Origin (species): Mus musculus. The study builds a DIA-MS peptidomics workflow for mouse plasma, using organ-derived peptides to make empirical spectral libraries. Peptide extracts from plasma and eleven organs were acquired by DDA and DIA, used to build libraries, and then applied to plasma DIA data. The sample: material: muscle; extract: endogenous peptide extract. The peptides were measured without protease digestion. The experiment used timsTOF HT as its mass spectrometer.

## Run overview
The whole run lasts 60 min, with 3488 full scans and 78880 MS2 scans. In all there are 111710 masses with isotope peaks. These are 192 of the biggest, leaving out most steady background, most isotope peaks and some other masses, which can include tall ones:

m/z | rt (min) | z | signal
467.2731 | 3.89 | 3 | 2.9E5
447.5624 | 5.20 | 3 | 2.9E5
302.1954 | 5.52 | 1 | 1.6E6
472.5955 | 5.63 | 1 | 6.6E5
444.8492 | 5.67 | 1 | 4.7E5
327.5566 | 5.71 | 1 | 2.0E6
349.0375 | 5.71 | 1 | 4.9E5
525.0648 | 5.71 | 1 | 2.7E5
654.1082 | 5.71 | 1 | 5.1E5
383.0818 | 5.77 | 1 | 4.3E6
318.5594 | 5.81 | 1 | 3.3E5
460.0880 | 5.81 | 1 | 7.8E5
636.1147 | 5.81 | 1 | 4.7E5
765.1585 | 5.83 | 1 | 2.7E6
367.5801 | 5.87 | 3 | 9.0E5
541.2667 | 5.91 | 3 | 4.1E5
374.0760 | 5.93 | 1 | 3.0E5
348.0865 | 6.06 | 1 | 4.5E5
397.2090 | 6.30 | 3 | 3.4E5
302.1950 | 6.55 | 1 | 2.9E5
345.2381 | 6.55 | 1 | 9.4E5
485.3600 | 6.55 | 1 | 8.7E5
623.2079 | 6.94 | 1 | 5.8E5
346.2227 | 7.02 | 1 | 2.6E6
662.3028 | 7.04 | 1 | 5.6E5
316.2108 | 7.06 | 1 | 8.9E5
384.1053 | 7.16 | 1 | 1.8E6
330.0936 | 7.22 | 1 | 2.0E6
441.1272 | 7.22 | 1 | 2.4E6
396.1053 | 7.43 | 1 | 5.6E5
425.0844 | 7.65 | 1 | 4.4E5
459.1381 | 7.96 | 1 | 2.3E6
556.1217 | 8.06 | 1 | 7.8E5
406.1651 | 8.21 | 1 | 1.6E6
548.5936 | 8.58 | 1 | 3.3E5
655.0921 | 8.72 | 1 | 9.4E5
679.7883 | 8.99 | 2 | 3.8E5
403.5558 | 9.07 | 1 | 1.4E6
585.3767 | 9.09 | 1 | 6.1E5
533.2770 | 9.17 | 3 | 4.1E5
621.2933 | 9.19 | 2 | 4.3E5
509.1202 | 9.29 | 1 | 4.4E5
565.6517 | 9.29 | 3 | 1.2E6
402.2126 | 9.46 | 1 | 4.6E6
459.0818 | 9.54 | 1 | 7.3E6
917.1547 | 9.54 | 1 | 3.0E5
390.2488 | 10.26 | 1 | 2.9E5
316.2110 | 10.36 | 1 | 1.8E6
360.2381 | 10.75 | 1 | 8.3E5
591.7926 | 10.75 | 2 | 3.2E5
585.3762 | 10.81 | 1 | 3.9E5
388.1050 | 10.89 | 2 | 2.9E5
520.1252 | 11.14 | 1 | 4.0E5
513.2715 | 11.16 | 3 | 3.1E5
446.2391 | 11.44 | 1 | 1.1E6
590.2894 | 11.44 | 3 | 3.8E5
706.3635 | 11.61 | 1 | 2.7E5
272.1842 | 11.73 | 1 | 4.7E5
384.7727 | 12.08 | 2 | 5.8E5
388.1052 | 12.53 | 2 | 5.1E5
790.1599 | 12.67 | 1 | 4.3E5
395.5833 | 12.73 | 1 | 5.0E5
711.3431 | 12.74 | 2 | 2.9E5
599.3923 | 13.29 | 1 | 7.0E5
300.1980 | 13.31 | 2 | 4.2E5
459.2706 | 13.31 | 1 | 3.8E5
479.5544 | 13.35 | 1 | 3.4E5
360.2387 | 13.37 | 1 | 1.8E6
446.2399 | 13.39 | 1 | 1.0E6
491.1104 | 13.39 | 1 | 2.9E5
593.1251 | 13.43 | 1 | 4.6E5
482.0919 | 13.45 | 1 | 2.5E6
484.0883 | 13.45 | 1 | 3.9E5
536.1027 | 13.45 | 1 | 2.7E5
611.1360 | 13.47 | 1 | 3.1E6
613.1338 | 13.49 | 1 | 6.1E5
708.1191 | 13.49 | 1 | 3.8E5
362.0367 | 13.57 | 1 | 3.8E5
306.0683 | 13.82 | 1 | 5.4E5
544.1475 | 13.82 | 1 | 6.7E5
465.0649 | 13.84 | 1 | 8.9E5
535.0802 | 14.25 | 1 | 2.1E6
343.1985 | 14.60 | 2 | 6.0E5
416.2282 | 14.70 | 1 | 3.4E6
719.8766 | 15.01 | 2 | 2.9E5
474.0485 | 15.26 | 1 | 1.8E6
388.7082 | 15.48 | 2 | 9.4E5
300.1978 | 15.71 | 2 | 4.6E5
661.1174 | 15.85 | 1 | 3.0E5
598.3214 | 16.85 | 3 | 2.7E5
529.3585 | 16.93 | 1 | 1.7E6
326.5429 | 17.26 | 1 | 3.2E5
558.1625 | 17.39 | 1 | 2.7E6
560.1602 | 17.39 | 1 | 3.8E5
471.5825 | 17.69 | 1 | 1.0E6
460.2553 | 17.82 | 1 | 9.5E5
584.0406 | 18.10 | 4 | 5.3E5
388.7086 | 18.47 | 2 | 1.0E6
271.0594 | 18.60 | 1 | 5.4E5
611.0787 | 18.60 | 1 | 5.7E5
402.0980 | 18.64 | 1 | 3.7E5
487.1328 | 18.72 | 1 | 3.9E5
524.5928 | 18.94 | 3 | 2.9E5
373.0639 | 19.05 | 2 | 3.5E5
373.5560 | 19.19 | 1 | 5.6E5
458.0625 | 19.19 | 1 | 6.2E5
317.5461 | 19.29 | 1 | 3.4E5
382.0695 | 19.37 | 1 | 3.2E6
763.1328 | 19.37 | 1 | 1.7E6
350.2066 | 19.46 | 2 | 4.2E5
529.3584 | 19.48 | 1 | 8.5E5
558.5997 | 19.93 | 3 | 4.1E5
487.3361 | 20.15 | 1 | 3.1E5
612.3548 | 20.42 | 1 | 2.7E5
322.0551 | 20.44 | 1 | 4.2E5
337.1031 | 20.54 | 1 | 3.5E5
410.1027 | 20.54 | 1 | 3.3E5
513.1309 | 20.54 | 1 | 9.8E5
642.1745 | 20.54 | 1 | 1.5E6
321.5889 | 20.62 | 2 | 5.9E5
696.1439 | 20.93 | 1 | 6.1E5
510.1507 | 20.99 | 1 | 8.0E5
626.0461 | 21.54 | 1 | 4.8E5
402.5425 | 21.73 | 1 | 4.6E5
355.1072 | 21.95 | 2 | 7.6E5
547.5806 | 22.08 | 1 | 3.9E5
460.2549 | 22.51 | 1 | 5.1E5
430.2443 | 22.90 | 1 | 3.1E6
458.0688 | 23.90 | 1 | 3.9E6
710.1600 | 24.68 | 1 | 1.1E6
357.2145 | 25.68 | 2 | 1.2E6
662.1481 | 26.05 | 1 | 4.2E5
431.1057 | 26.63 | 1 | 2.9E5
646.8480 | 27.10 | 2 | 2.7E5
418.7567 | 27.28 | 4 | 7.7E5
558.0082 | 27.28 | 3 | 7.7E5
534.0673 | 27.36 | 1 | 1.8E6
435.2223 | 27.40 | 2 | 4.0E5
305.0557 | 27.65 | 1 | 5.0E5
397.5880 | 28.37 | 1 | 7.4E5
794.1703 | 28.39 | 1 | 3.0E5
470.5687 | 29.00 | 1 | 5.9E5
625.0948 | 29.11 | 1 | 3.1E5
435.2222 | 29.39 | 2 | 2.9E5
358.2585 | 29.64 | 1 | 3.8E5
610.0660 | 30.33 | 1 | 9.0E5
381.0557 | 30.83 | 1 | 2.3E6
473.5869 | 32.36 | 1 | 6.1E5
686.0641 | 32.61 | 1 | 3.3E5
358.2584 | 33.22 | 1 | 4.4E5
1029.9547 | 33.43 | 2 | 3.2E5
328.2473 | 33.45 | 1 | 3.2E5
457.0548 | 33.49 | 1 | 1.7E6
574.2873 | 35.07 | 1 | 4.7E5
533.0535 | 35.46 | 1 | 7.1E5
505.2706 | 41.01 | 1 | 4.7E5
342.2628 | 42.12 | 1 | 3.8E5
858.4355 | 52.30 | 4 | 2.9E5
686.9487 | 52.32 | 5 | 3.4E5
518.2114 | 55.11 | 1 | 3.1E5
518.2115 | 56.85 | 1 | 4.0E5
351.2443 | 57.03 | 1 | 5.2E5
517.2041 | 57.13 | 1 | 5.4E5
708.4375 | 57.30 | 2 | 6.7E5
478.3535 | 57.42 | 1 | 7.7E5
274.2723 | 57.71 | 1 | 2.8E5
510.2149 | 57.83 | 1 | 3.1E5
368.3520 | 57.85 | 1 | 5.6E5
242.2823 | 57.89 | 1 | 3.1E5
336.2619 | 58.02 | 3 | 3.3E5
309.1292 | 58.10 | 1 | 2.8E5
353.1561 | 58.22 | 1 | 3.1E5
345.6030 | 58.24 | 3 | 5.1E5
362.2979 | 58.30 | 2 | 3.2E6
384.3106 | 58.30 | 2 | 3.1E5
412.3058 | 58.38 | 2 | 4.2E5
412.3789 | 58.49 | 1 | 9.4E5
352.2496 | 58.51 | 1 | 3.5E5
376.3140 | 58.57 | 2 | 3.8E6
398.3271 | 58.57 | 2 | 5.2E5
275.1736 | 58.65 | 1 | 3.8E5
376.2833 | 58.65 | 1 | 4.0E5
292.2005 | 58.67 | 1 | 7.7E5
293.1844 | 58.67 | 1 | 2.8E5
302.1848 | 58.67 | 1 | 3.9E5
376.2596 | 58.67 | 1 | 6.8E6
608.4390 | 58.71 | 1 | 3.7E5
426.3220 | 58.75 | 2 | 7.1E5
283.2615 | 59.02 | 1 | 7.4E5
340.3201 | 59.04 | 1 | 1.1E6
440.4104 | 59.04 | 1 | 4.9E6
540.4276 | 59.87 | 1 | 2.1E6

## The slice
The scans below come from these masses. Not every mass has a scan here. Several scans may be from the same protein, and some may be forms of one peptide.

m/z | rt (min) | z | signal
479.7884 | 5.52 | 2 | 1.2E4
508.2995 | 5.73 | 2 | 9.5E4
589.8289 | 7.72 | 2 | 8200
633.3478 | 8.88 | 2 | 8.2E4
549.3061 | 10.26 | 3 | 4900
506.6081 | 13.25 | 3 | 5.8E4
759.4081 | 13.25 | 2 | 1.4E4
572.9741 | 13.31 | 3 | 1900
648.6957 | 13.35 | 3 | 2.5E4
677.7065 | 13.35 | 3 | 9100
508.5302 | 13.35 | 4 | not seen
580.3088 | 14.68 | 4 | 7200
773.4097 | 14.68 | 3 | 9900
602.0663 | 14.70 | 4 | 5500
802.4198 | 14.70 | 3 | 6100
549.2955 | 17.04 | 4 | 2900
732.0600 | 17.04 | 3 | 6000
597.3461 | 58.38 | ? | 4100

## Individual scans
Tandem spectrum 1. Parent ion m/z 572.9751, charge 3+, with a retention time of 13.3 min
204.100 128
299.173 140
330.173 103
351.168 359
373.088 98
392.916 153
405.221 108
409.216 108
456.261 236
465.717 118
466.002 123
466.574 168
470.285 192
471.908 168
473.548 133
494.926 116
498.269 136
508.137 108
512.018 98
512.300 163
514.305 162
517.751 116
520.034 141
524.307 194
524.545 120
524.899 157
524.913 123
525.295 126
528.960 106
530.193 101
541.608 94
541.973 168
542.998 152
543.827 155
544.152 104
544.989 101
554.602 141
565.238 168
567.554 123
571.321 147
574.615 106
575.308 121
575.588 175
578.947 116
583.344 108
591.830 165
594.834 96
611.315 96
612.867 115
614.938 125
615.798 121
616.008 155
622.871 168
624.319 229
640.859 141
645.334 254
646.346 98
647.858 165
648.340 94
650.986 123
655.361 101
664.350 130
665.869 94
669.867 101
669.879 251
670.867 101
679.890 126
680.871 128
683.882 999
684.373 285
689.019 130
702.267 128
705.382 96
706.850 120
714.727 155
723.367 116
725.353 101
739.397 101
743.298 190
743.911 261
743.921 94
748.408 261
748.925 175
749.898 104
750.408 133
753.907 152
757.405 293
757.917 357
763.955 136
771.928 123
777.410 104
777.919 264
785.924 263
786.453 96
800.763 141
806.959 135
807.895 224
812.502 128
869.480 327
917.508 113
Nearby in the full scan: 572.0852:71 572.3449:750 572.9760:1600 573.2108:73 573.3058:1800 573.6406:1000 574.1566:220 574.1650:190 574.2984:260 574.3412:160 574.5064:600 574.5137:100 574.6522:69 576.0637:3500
Call: GQLKSGGQLKSGGPAFGQ 0.90
Protein: Svs2 protein (Semg1, Q3B802)
Peak identities:
204.100 → y_2
299.173 → b_3
351.168 → y_3
514.305 → b_5
571.321 → b_6
611.315 → b_7-NH3
683.882 → b_15++
748.408 → b_16-H2O++
757.405 → b_16++
757.917 → y_16-NH3++
777.410 → b_17-NH3++
785.924 → b_17++
869.480 → b_9

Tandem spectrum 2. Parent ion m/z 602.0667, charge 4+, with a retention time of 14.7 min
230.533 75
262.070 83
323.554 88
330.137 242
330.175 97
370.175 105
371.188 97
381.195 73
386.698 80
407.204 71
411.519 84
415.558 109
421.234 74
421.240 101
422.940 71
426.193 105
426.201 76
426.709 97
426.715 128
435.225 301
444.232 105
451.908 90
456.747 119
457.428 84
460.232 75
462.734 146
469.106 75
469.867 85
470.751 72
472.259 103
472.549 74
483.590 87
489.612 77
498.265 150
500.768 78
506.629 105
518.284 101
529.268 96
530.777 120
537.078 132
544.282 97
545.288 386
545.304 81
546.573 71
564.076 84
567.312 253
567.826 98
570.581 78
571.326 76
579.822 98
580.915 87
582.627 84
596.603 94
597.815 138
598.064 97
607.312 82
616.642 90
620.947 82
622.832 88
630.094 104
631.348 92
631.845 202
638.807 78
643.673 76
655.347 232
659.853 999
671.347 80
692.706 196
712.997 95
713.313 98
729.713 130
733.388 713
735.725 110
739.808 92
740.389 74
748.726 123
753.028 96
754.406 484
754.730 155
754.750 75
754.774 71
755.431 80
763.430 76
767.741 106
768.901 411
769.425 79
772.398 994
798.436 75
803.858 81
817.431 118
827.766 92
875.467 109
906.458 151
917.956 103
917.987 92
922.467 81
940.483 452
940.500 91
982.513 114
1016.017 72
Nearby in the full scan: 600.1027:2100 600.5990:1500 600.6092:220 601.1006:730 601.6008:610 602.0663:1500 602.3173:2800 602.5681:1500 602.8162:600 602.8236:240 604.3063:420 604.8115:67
Call: SGGQLKSGGPAFGQVKSQESQIKS 0.90
Protein: Svs2 protein (Semg1, Q3B802)
Peak identities:
330.137 → b_4
330.175 → int KSGG
386.698 → b_9++
421.234 → y_11+++
426.201 → b_5-NH3
426.715 → b_10-NH3++
435.225 → b_10++
470.751 → b_11++
544.282 → b_12++
545.288 → y_15+++
567.312 → y_10++
571.326 → b_6
597.815 → p-NH3++++
598.064 → p-NH3++++ iso1
622.832 → y_11-NH3++
631.348 → y_11++
659.853 → y_12++
692.706 → y_20+++
733.388 → y_13++
754.406 → y_22+++
768.901 → y_14++
772.398 → b_9
817.431 → y_15++
906.458 → y_8
917.956 → y_18++
922.467 → b_19++
940.483 → b_11

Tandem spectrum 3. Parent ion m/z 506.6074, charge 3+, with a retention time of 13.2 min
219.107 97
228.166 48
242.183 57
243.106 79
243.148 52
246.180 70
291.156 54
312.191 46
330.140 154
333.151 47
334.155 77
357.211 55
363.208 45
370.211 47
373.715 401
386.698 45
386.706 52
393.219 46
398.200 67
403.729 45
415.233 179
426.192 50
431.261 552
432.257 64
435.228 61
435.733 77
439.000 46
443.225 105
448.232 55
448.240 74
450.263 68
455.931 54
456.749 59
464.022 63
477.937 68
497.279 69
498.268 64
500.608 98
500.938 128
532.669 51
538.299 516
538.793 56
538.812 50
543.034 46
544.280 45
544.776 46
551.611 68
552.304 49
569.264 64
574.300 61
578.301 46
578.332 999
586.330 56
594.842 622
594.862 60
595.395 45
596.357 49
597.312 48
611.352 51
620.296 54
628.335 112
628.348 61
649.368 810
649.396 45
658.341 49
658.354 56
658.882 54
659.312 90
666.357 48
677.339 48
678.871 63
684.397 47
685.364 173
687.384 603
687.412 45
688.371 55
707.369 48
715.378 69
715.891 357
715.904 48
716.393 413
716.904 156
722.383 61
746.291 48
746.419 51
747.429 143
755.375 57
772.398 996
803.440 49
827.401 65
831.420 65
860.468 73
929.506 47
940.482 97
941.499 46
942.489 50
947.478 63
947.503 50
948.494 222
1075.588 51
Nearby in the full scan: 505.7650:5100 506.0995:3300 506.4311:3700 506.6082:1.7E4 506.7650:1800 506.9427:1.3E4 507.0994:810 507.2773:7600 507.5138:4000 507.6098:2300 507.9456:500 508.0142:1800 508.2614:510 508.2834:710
Against scan 2, this peptide measures about 887.44 Da lighter. Shared peaks include scan 2's b_4, b_9, b_9++, b_10++, b_11 and b_12++. Shifted by that mass, divided by the ion's charge: scan 2's y_15++ to 373.715 (y_7++ here).
Call: SGGQLKSGGPAFGQVK 0.99
Protein: Svs2 protein (Semg1, Q3B802)
Peak identities:
246.180 → y_2
330.140 → b_4
357.211 → y_3-NH3
373.715 → y_7++
386.698 → b_9++
415.233 → a_5
426.192 → b_5-NH3
431.261 → y_4
435.228 → b_10++
443.225 → b_5
500.608 → p-H2O+++
500.938 → p-NH3+++
538.299 → y_11++
544.280 → b_12++
578.332 → y_5
586.330 → y_12-NH3++
594.842 → y_12++
649.368 → y_6
658.354 → b_7
658.882 → y_13++
677.339 → b_15-H2O++
678.871 → y_14-NH3++
687.384 → y_14++
707.369 → y_15-NH3++
715.378 → b_8
715.891 → y_15++
716.393 → y_15++ iso1
746.419 → y_7
755.375 → b_9-NH3
772.398 → b_9
803.440 → y_8
860.468 → y_9
940.482 → b_11
947.503 → y_10
1075.588 → y_11

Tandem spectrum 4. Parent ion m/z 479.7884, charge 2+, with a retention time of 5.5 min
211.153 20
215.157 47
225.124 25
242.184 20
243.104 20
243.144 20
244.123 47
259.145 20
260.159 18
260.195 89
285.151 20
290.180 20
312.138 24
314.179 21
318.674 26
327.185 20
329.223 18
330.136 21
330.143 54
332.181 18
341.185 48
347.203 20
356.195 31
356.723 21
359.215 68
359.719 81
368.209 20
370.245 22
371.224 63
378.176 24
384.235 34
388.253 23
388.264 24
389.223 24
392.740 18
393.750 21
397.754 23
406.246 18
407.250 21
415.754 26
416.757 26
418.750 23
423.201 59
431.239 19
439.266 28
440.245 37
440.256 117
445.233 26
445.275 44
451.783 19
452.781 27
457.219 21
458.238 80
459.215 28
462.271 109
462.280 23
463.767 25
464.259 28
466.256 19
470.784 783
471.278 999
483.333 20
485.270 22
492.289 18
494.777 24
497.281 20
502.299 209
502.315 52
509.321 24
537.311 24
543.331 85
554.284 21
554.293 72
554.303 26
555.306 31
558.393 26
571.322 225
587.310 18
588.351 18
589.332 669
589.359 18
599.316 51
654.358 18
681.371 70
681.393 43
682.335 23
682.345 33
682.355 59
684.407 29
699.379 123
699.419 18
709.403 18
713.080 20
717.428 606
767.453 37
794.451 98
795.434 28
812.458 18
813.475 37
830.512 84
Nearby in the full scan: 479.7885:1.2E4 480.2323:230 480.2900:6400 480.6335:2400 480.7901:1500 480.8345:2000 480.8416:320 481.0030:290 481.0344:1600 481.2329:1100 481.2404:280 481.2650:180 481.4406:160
Call: QLKSGGQLK 0.99
Protein: Svs2 protein (Semg1, Q3B802)
Peak identities:
225.124 → b_2-NH3
243.144 → y_5-NH3++
260.195 → y_2
330.143 → int SGGQ
341.185 → b_7-H2O++
356.195 → int GGQL
359.215 → y_7++
370.245 → b_3
371.224 → y_3-NH3
388.253 → y_3
407.250 → y_8-NH3++
415.754 → y_8++
439.266 → b_4-H2O
440.245 → b_4-NH3
445.275 → y_4
470.784 → p-H2O++
471.278 → p-NH3++
485.270 → y_5-NH3
497.281 → b_5-NH3
502.299 → y_5
554.293 → b_6-NH3
571.322 → b_6
589.332 → y_6
681.371 → b_7-H2O
682.355 → b_7-NH3
699.379 → b_7
699.419 → y_7-H2O
717.428 → y_7
794.451 → b_8-H2O
795.434 → b_8-NH3
812.458 → b_8
813.475 → y_8-NH3
830.512 → y_8

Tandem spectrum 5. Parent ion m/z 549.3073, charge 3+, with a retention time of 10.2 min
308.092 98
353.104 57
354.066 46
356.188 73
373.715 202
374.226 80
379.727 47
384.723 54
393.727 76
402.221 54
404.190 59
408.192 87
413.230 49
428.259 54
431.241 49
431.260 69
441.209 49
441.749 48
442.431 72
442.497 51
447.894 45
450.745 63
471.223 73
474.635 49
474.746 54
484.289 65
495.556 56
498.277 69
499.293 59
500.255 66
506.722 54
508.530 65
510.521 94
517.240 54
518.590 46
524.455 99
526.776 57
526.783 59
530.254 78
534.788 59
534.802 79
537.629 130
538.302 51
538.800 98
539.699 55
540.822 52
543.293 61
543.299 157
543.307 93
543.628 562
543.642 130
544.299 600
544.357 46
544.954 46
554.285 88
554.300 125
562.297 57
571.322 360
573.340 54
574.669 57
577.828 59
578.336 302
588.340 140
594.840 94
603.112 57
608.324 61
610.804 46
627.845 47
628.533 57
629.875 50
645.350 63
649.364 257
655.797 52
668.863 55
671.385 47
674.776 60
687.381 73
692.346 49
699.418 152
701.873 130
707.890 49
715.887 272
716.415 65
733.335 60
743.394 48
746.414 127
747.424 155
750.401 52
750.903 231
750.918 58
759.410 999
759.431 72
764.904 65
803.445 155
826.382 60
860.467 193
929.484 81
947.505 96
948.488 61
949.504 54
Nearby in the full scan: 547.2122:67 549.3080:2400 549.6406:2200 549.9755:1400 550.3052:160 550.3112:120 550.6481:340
Relative to scan 3, this peptide measures about 128.10 Da heavier. Shared peaks include scan 3's y_7++, y_8, y_9, y_10, y_11++, y_12++, y_14++ and y_15++. Moved by the same mass, divided by the ion's charge: scan 3's b_5 to 571.322 (b_6 here), b_9++ to 450.745 (b_10++ here), b_12++ to 608.324 (b_13++ here).
Call: KSGGQLKSGGPAFGQVK 0.99
Protein: Svs2 protein (Semg1, Q3B802)
Peak identities:
373.715 → y_7++
384.723 → b_8-H2O++
393.727 → b_8++
402.221 → y_8++
404.190 → int AFGQ
413.230 → b_9-H2O++
431.260 → y_4
441.209 → b_5-NH3
441.749 → b_10-H2O++
450.745 → b_10++
534.788 → b_12++
538.302 → y_11++
543.299 → p-H2O+++
543.628 → p-NH3+++
554.300 → b_6-NH3
571.322 → b_6
578.336 → y_5
594.840 → y_12++
608.324 → b_13++
627.845 → b_14-H2O++
649.364 → y_6
687.381 → y_14++
692.346 → b_15-NH3++
699.418 → b_7
715.887 → y_15++
746.414 → y_7
750.401 → b_16++
750.903 → y_16-NH3++
759.410 → y_16++
803.445 → y_8
860.467 → y_9
929.484 → y_10-H2O
947.505 → y_10

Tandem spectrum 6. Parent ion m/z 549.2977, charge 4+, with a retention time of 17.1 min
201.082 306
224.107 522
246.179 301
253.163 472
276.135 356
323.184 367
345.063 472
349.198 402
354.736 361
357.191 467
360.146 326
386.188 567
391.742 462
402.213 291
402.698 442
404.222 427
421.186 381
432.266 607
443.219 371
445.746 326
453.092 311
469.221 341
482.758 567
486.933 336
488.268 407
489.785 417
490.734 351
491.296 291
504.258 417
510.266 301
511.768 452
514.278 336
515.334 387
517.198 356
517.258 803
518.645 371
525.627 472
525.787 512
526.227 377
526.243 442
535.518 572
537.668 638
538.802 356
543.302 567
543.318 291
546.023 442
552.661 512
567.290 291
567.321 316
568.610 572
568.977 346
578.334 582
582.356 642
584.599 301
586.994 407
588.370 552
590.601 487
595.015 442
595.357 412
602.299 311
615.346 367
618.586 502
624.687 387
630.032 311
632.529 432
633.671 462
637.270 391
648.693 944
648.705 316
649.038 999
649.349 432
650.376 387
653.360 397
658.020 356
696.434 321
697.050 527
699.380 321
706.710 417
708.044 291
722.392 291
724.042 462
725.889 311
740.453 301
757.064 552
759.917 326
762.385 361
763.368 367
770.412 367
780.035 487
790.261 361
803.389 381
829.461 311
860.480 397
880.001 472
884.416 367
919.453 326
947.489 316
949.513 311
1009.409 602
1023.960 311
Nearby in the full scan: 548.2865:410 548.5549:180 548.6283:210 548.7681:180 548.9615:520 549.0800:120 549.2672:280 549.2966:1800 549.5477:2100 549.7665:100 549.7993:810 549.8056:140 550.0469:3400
Relative to scan 3, this peptide measures about 676.36 Da heavier. The peaks in common include that scan's y_2, y_5 and y_10.
Call: SYGQLKSGGQLKSGGPAFGQVK 0.60
Protein: Svs2 protein (Semg1, Q3B802), if the peptide is right
Peak identities:
246.179 → y_2
402.213 → b_8-H2O++
402.698 → b_8-NH3++
578.334 → y_5
586.994 → y_18+++
615.346 → b_12-H2O++
648.693 → y_20+++
803.389 → b_8-H2O
880.001 → y_18++
947.489 → y_10

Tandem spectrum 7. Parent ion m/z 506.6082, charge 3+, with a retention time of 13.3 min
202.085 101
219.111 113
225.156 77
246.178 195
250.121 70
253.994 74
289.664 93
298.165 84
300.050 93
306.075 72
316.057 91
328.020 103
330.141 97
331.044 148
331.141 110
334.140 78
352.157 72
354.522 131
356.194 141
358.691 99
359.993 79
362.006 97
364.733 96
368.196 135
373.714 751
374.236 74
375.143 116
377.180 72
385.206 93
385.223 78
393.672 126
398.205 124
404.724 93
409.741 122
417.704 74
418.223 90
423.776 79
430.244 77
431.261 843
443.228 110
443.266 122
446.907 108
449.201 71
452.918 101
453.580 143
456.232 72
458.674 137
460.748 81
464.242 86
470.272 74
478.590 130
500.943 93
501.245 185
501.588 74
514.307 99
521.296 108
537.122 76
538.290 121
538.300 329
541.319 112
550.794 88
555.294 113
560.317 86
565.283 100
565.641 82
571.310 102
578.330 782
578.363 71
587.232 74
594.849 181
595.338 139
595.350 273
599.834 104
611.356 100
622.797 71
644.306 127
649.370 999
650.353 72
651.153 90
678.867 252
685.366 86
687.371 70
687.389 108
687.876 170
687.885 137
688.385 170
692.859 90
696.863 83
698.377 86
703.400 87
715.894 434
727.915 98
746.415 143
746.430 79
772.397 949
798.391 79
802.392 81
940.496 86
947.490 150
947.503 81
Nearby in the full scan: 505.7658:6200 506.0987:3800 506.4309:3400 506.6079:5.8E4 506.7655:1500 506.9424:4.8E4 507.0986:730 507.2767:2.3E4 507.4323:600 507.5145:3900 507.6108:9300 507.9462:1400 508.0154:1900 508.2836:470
The same precursor as scan 3 and at about the same time. Recurring here: scan 3's y_6, y_7, y_7++, y_10, y_11++, y_12++, y_14++ and y_15++.
Call: SGGQLKSGGPAFGQVK 0.99
Protein: Svs2 protein (Semg1, Q3B802)
Peak identities:
202.085 → b_3
246.178 → y_2
289.664 → y_5++
330.141 → b_4
356.194 → int GGQL
373.714 → y_7++
374.236 → y_3
431.261 → y_4
443.228 → b_5
501.245 → int PAFGQ
538.300 → y_11++
571.310 → b_6
578.330 → y_5
594.849 → y_12++
649.370 → y_6
650.353 → y_13-NH3++
678.867 → y_14-NH3++
687.389 → y_14++
687.885 → y_14++ iso1
688.385 → y_14++ iso2
715.894 → y_15++
746.415 → y_7
772.397 → b_9
940.496 → b_11
947.490 → y_10

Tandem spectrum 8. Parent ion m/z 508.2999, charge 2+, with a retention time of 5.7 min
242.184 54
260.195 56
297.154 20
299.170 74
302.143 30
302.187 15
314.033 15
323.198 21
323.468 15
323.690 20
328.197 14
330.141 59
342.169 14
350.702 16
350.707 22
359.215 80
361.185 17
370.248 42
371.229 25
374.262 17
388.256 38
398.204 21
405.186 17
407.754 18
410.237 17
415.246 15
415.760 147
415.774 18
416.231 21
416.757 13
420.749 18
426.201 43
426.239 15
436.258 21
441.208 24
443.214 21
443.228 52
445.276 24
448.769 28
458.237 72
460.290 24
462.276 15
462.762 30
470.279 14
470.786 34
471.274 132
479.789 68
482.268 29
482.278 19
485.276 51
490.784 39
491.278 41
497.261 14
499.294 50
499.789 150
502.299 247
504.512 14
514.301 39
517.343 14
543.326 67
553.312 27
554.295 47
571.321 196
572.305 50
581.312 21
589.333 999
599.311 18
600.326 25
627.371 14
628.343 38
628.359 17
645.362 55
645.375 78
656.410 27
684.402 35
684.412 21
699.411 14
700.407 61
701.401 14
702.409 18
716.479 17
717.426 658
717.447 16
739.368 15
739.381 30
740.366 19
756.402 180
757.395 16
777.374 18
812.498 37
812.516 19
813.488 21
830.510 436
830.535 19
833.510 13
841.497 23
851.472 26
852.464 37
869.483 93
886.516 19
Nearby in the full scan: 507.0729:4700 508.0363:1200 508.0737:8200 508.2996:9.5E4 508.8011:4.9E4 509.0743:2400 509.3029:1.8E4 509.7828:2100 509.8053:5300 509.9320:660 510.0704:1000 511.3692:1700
Relative to scan 4, the neutral mass is about 57.02 Da heavier. The peaks in common include that scan's y_3, y_4, y_5, y_6, y_7, y_7++, y_8 and y_8++. Shifted by that mass: that scan's b_6 to 628.343 (b_7 here), b_7 to 756.402 (b_8 here), b_8 to 869.483 (b_9 here).
Call: GQLKSGGQLK 0.99
Protein: Svs2 protein (Semg1, Q3B802)
Peak identities:
260.195 → y_2
299.170 → b_3
330.141 → int SGGQ
350.702 → y_7-NH3++
359.215 → y_7++
370.248 → y_3-H2O
371.229 → y_3-NH3
388.256 → y_3
410.237 → b_4-NH3
415.760 → y_8++
426.239 → b_9-H2O++
445.276 → y_4
470.786 → y_9-H2O++
471.274 → y_9-NH3++
479.789 → y_9++
485.276 → y_5-NH3
499.294 → p-H2O++
499.789 → p-NH3++
502.299 → y_5
514.301 → b_5
543.326 → a_6
553.312 → b_6-H2O
554.295 → b_6-NH3
571.321 → b_6
572.305 → y_6-NH3
589.333 → y_6
628.343 → b_7
699.411 → y_7-H2O
700.407 → y_7-NH3
717.426 → y_7
739.368 → b_8-NH3
756.402 → b_8
812.498 → y_8-H2O
813.488 → y_8-NH3
830.510 → y_8
851.472 → b_9-H2O
852.464 → b_9-NH3
869.483 → b_9

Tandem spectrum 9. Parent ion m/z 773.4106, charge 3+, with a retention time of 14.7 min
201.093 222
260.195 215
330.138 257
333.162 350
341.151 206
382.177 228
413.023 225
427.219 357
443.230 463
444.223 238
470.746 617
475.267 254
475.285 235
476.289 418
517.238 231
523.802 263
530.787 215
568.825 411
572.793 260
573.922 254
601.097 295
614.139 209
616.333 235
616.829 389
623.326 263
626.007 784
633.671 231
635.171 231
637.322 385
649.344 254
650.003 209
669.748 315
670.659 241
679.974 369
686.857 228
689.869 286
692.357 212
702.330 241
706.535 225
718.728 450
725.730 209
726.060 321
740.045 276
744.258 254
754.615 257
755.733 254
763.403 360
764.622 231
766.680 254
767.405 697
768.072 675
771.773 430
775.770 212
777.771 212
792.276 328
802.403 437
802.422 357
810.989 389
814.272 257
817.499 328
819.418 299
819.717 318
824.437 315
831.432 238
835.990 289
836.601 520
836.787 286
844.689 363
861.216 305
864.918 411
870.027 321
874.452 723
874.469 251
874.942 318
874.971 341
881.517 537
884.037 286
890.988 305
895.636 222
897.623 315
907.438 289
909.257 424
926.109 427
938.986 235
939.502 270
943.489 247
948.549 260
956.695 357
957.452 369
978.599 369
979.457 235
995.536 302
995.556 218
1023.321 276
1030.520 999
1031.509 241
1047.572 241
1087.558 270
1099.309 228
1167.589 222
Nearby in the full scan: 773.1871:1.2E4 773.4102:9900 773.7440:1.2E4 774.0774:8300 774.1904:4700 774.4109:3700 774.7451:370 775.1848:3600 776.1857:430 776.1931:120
Compared with scan 2, this peptide measures about 87.03 Da lighter. Recurring here: scan 2's b_4 and b_11++. Shifted by that mass, divided by the ion's charge: scan 2's y_8 to 819.418 (y_7 here), y_10++ to 523.802 (y_9++ here), y_12++ to 616.333 (y_11++ here), y_13++ to 689.869 (y_12++ here), y_18++ to 874.452 (y_17++ here).
Call: SGGQLKSGGPAFGQVKSQESQIK 0.99
Protein: Svs2 protein (Semg1, Q3B802)
Peak identities:
260.195 → y_2
330.138 → b_4
443.230 → b_5
470.746 → b_11++
475.285 → y_4
523.802 → y_9++
572.793 → b_13++
616.333 → y_11++
689.869 → y_12++
767.405 → p-H2O+++
802.403 → y_7-NH3
802.422 → y_15++
819.418 → y_7
874.452 → y_17++
957.452 → b_20-NH3++
1087.558 → b_12

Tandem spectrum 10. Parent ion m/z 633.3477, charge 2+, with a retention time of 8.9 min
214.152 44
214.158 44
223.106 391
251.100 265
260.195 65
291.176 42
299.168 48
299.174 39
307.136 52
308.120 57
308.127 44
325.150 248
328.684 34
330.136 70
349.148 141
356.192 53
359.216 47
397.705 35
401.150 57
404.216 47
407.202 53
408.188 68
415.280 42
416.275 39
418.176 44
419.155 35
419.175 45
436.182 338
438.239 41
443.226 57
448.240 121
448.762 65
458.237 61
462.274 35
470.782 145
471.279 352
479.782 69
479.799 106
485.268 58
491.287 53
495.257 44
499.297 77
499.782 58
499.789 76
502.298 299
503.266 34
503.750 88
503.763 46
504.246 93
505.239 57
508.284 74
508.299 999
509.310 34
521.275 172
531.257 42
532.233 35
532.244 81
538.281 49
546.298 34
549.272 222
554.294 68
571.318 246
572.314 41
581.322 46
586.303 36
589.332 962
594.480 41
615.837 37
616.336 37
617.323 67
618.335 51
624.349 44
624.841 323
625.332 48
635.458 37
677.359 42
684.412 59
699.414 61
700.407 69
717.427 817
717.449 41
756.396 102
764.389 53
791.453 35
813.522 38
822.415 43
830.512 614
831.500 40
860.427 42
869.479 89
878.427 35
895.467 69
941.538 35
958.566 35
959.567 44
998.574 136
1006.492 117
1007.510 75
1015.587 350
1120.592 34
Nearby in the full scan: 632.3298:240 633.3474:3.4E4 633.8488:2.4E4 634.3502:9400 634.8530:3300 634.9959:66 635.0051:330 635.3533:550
Compared with scan 8, this peptide measures about 250.10 Da heavier. The peaks in common include scan 8's y_2, y_5, y_6, y_7, y_7++, y_8 and y_9++. Shifted by that mass: scan 8's b_3 to 549.272 (b_5 here), b_5 to 764.389 (b_7 here), b_7 to 878.427 (b_9 here), b_8 to 1006.492 (b_10 here).
Call: SYGQLKSGGQLK 0.99
Protein: Svs2 protein (Semg1, Q3B802)
Peak identities:
223.106 → a_2
251.100 → b_2
260.195 → y_2
299.168 → int GQL
308.127 → b_3
349.148 → int YGQ
356.192 → int GGQL
359.216 → y_7++
408.188 → a_4
418.176 → b_4-H2O
419.155 → b_4-NH3
436.182 → b_4
470.782 → y_9-H2O++
471.279 → y_9-NH3++
479.782 → y_9++
485.268 → y_5-NH3
499.297 → y_10-H2O++
499.782 → y_10-NH3++
502.298 → y_5
503.750 → b_10++
508.299 → y_10++
531.257 → b_5-H2O
532.244 → b_5-NH3
549.272 → b_5
571.318 → y_6-H2O
572.314 → y_6-NH3
581.322 → y_11-NH3++
589.332 → y_6
624.349 → p-H2O++
624.841 → p-NH3++
677.359 → b_6
699.414 → y_7-H2O
700.407 → y_7-NH3
717.427 → y_7
764.389 → b_7
830.512 → y_8
860.427 → b_9-H2O
878.427 → b_9
941.538 → y_9-NH3
958.566 → y_9
998.574 → y_10-NH3
1006.492 → b_10
1015.587 → y_10

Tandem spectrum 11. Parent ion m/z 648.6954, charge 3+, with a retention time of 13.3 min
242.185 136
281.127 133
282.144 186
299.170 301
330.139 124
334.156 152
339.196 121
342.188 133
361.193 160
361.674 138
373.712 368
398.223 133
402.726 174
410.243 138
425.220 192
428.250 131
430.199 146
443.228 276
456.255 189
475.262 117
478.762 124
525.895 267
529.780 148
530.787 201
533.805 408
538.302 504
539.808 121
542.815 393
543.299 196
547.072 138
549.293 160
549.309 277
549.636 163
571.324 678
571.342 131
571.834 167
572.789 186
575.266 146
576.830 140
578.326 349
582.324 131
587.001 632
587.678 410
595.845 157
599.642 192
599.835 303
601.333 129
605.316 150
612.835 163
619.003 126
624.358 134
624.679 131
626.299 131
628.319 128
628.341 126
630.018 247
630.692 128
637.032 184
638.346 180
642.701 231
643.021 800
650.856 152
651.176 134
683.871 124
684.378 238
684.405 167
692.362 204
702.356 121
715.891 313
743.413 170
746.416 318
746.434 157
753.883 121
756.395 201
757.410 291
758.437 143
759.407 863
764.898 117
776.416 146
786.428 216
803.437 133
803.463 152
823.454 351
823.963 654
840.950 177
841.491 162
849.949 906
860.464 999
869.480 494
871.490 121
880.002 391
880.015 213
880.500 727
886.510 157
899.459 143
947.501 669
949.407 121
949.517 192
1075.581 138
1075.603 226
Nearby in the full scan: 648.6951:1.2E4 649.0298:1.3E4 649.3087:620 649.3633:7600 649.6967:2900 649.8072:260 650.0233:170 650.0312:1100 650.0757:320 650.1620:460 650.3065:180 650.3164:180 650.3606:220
Relative to scan 1, this peptide measures about 227.16 Da heavier. Shared peaks include scan 1's b_3, b_6, b_9, b_15++ and b_16++. Shifted by that mass: scan 1's y_3 to 578.326 (y_5 here).
Call: GQLKSGGQLKSGGPAFGQVK 0.99
Protein: Svs2 protein (Semg1, Q3B802)
Peak identities:
242.185 → int LK
282.144 → b_3-NH3
299.170 → b_3
330.139 → int SGGQ
373.712 → y_7++
410.243 → b_4-NH3
529.780 → y_11-NH3++
533.805 → b_11-H2O++
538.302 → y_11++
542.815 → b_11++
571.324 → b_6
578.326 → y_5
587.001 → y_18+++
599.835 → b_13++
628.341 → b_7
642.701 → p-H2O+++
643.021 → p-NH3+++
683.871 → b_15++
715.891 → y_15++
746.416 → y_7
756.395 → b_8
757.410 → b_16++
759.407 → y_16++
786.428 → y_8-NH3
803.437 → y_8
823.454 → y_17++
840.950 → b_18-H2O++
841.491 → a_9
849.949 → b_18++
860.464 → y_9
869.480 → b_9
871.490 → y_18-NH3++
880.002 → y_18++
880.500 → y_18++ iso1
947.501 → y_10
1075.581 → y_11

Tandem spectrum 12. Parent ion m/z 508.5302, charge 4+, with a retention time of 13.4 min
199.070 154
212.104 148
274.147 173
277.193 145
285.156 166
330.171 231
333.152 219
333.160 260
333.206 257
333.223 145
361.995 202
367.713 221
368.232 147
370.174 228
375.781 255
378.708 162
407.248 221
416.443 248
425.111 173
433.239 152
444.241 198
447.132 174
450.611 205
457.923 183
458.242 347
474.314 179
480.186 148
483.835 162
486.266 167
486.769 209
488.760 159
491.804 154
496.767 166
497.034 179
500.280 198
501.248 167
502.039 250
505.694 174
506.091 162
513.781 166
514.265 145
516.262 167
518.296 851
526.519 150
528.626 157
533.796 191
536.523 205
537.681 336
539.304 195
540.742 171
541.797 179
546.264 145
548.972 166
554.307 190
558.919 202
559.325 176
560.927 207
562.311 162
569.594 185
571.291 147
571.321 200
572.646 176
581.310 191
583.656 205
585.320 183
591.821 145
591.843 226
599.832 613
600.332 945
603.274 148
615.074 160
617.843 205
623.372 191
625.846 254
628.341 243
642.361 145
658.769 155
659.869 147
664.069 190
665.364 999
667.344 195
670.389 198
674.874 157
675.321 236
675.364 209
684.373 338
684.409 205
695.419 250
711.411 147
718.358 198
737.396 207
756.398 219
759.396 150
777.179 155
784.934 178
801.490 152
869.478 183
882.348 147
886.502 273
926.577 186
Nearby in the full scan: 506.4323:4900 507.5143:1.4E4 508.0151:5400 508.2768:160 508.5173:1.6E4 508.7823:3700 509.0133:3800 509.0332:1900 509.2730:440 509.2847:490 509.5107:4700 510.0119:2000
Compared with scan 11, the neutral mass is about 87.03 Da heavier. Recurring here: that scan's b_6, b_7, b_8, b_9 and b_13++. Shifted by that mass, divided by the ion's charge: that scan's y_5 to 665.364 (y_6 here), y_15++ to 759.396 (y_16++ here).
Call: GQLKSGGQLKSGGPAFGQVKS 0.90
Protein: Svs2 protein (Semg1, Q3B802)
Peak identities:
212.104 → int GGP
285.156 → int GQV
378.708 → b_8++
444.241 → y_4-NH3
500.280 → y_5-H2O
501.248 → int PAFGQ
518.296 → y_5
533.796 → b_11-H2O++
562.311 → b_12-H2O++
571.321 → b_6
599.832 → b_13++
628.341 → b_7
665.364 → y_6
674.874 → b_15-H2O++
675.364 → b_15-NH3++
756.398 → b_8
759.396 → y_16++
869.478 → b_9

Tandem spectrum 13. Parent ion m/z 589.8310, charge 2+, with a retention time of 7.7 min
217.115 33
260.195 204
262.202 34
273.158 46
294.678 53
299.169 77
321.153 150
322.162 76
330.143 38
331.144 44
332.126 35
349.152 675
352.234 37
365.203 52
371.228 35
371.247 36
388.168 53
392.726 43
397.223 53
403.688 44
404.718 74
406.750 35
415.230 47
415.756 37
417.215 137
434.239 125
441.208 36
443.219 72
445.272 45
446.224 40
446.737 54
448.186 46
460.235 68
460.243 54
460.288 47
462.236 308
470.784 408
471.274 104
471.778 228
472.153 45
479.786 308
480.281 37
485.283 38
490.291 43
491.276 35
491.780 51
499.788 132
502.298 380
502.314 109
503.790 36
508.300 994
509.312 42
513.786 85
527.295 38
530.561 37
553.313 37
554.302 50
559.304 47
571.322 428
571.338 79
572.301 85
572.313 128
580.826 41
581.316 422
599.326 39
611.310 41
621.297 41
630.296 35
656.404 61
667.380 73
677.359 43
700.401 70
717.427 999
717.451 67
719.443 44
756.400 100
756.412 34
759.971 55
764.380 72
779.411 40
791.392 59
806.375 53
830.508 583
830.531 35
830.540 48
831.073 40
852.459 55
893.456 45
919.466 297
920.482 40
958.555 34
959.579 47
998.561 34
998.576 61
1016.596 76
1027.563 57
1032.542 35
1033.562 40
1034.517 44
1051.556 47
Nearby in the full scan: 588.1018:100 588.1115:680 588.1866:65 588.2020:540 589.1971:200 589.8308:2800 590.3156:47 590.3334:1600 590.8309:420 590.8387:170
Relative to scan 10, this peptide measures about 87.03 Da lighter. Shared peaks include scan 10's y_2, y_5, y_7, y_8, y_9, y_9++ and y_10++. Moved by the same mass: that scan's b_4 to 349.152 (b_3 here), b_5 to 462.236 (b_4 here), b_7 to 677.359 (b_6 here), b_9 to 791.392 (b_8 here), b_10 to 919.466 (b_9 here).
Call: YGQLKSGGQLK 0.99
Protein: Svs2 protein (Semg1, Q3B802)
Peak identities:
260.195 → y_2
299.169 → int GQL
321.153 → a_3
331.144 → b_3-H2O
332.126 → b_3-NH3
349.152 → b_3
371.228 → y_3-NH3
406.750 → y_8-H2O++
415.756 → y_8++
434.239 → a_4
445.272 → y_4
460.235 → b_9++
462.236 → b_4
470.784 → y_9-H2O++
471.274 → y_9-NH3++
479.786 → y_9++
499.788 → y_10-NH3++
502.298 → y_5
508.300 → y_10++
571.322 → y_6-H2O
572.301 → y_6-NH3
572.313 → b_5-H2O
580.826 → p-H2O++
581.316 → p-NH3++
677.359 → b_6
700.401 → y_7-NH3
717.427 → y_7
791.392 → b_8
830.508 → y_8
919.466 → b_9
958.555 → y_9
998.561 → y_10-NH3
1032.542 → b_10

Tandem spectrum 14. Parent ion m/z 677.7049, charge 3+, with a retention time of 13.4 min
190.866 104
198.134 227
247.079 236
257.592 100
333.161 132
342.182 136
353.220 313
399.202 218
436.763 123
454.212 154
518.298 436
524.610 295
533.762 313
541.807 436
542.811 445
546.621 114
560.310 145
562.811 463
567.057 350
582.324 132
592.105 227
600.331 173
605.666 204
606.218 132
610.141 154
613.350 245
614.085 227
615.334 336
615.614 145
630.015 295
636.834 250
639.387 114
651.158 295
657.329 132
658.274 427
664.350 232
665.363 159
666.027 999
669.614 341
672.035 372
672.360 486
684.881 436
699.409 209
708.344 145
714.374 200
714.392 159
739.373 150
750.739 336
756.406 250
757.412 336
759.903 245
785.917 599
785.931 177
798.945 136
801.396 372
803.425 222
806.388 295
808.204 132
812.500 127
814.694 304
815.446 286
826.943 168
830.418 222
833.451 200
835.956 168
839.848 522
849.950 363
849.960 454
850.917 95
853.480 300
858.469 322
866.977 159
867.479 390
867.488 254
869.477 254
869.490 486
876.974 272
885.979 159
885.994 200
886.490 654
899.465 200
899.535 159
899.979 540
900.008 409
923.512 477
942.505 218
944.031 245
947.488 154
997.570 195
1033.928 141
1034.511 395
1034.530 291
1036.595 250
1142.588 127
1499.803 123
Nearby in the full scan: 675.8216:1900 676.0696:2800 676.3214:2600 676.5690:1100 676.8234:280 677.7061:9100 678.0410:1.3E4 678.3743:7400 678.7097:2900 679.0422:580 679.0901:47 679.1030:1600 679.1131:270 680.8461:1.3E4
Same neutral mass as scan 12, at another charge and at about the same time. Recurring here: that scan's b_8, b_9, y_5 and y_6.
Call: GQLKSGGQLKSGGPAFGQVKS 0.99
Protein: Svs2 protein (Semg1, Q3B802)
Peak identities:
518.298 → y_5
542.811 → b_11++
562.811 → b_12-NH3++
665.363 → y_6
672.035 → p-NH3+++
739.373 → b_8-NH3
756.406 → b_8
757.412 → b_16++
785.917 → b_17++
815.446 → y_8-H2O
833.451 → y_8
849.950 → b_18++
858.469 → y_18-NH3++
866.977 → y_18++
869.490 → b_9
923.512 → y_19++
947.488 → y_10
997.570 → b_10
1034.530 → y_11
1499.803 → y_16-H2O

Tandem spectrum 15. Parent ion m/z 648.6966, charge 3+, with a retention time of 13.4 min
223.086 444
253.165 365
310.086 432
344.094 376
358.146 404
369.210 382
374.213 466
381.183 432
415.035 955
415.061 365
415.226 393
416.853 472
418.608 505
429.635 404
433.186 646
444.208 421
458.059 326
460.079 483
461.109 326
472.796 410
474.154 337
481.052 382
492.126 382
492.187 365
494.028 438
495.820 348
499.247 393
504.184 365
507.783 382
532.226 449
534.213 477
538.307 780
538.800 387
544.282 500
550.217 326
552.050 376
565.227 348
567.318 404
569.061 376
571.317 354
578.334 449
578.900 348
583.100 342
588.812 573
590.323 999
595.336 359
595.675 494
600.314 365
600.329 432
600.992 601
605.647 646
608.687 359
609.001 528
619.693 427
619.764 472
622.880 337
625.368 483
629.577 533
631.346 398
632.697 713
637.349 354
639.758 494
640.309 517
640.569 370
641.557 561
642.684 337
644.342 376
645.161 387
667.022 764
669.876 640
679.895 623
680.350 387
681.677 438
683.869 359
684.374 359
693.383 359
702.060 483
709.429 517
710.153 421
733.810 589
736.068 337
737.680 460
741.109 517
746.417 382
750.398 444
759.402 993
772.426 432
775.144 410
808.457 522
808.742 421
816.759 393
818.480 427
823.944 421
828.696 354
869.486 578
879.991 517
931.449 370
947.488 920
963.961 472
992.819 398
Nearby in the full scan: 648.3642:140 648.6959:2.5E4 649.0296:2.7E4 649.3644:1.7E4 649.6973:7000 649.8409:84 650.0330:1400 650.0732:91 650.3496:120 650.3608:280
The same precursor as scan 11 and at about the same time. Recurring here: that scan's b_6, b_9, b_15++, y_7, y_10, y_16++ and y_18++.
Call: GQLKSGGQLKSGGPAFGQVK 0.90
Protein: Svs2 protein (Semg1, Q3B802)
Peak identities:
571.317 → b_6
642.684 → p-H2O+++
683.869 → b_15++
684.374 → b_15++ iso1
746.417 → y_7
750.398 → y_16-H2O++
759.402 → y_16++
869.486 → b_9
879.991 → y_18++
947.488 → y_10

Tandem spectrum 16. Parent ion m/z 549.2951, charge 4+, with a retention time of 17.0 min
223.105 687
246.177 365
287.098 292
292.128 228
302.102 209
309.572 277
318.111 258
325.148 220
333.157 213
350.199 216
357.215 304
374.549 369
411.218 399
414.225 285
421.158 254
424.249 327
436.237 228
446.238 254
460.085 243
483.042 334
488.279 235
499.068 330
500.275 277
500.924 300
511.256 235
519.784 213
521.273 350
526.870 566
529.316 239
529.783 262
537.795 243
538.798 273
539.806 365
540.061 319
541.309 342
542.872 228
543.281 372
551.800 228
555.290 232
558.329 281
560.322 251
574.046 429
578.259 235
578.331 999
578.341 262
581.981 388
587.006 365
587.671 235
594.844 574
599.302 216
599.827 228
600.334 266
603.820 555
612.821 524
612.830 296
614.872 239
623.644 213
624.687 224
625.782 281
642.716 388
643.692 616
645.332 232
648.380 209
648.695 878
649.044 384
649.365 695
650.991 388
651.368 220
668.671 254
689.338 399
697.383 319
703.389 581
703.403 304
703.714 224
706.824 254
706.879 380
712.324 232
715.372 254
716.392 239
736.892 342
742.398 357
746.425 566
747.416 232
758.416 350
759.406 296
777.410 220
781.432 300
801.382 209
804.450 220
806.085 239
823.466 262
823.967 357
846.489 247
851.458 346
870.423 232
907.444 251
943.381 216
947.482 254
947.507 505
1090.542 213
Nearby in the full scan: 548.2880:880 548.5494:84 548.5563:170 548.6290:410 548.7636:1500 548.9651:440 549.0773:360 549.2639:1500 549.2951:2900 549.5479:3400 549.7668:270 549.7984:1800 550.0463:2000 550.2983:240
Against scan 15, this peptide measures about 250.08 Da heavier. Shared peaks include scan 15's y_7, y_10 and y_16++.
Call: SYGQLKSGGQLKSGGPAFGQVK 0.99
Protein: Svs2 protein (Semg1, Q3B802)
Peak identities:
223.105 → a_2
246.177 → y_2
333.157 → int FGQ
357.215 → y_3-NH3
411.218 → b_8++
529.783 → y_11-NH3++
578.331 → y_5
587.006 → y_18+++
594.844 → y_12++
648.695 → y_20+++
649.365 → y_6
706.879 → y_15-H2O++
746.425 → y_7
759.406 → y_16++
823.466 → y_17++
823.967 → y_17++ iso1
947.507 → y_10

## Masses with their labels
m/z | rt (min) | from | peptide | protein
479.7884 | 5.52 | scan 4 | QLKSGGQLK | Semg1
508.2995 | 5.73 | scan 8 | GQLKSGGQLK | Semg1
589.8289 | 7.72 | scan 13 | YGQLKSGGQLK | Semg1
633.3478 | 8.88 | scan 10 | SYGQLKSGGQLK | Semg1
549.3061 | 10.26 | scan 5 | KSGGQLKSGGPAFGQVK | Semg1
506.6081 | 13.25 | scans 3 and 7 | SGGQLKSGGPAFGQVK | Semg1
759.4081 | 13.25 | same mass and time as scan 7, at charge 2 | SGGQLKSGGPAFGQVK | Semg1
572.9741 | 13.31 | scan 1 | GQLKSGGQLKSGGPAFGQ | Semg1
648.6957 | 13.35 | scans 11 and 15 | GQLKSGGQLKSGGPAFGQVK | Semg1
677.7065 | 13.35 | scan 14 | GQLKSGGQLKSGGPAFGQVKS | Semg1
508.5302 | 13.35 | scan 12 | GQLKSGGQLKSGGPAFGQVKS | Semg1
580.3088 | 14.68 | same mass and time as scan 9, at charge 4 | SGGQLKSGGPAFGQVKSQESQIK | Semg1
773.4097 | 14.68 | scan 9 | SGGQLKSGGPAFGQVKSQESQIK | Semg1
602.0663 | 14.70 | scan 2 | SGGQLKSGGPAFGQVKSQESQIKS | Semg1
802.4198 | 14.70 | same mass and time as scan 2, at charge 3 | SGGQLKSGGPAFGQVKSQESQIKS | Semg1
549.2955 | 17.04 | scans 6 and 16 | SYGQLKSGGQLKSGGPAFGQVK | Semg1
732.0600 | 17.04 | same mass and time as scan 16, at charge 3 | SYGQLKSGGQLKSGGPAFGQVK | Semg1
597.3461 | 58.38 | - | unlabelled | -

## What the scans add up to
- Scans 1, 2, 3, 4, 5, 7, 8, 9, 10, 11, 12, 13, 14, 15 and 16: 12 peptides of Svs2 protein (Semg1, Q3B802). These scans cover residues 143-172 of its 409 residues. Scan 6 may belong here too.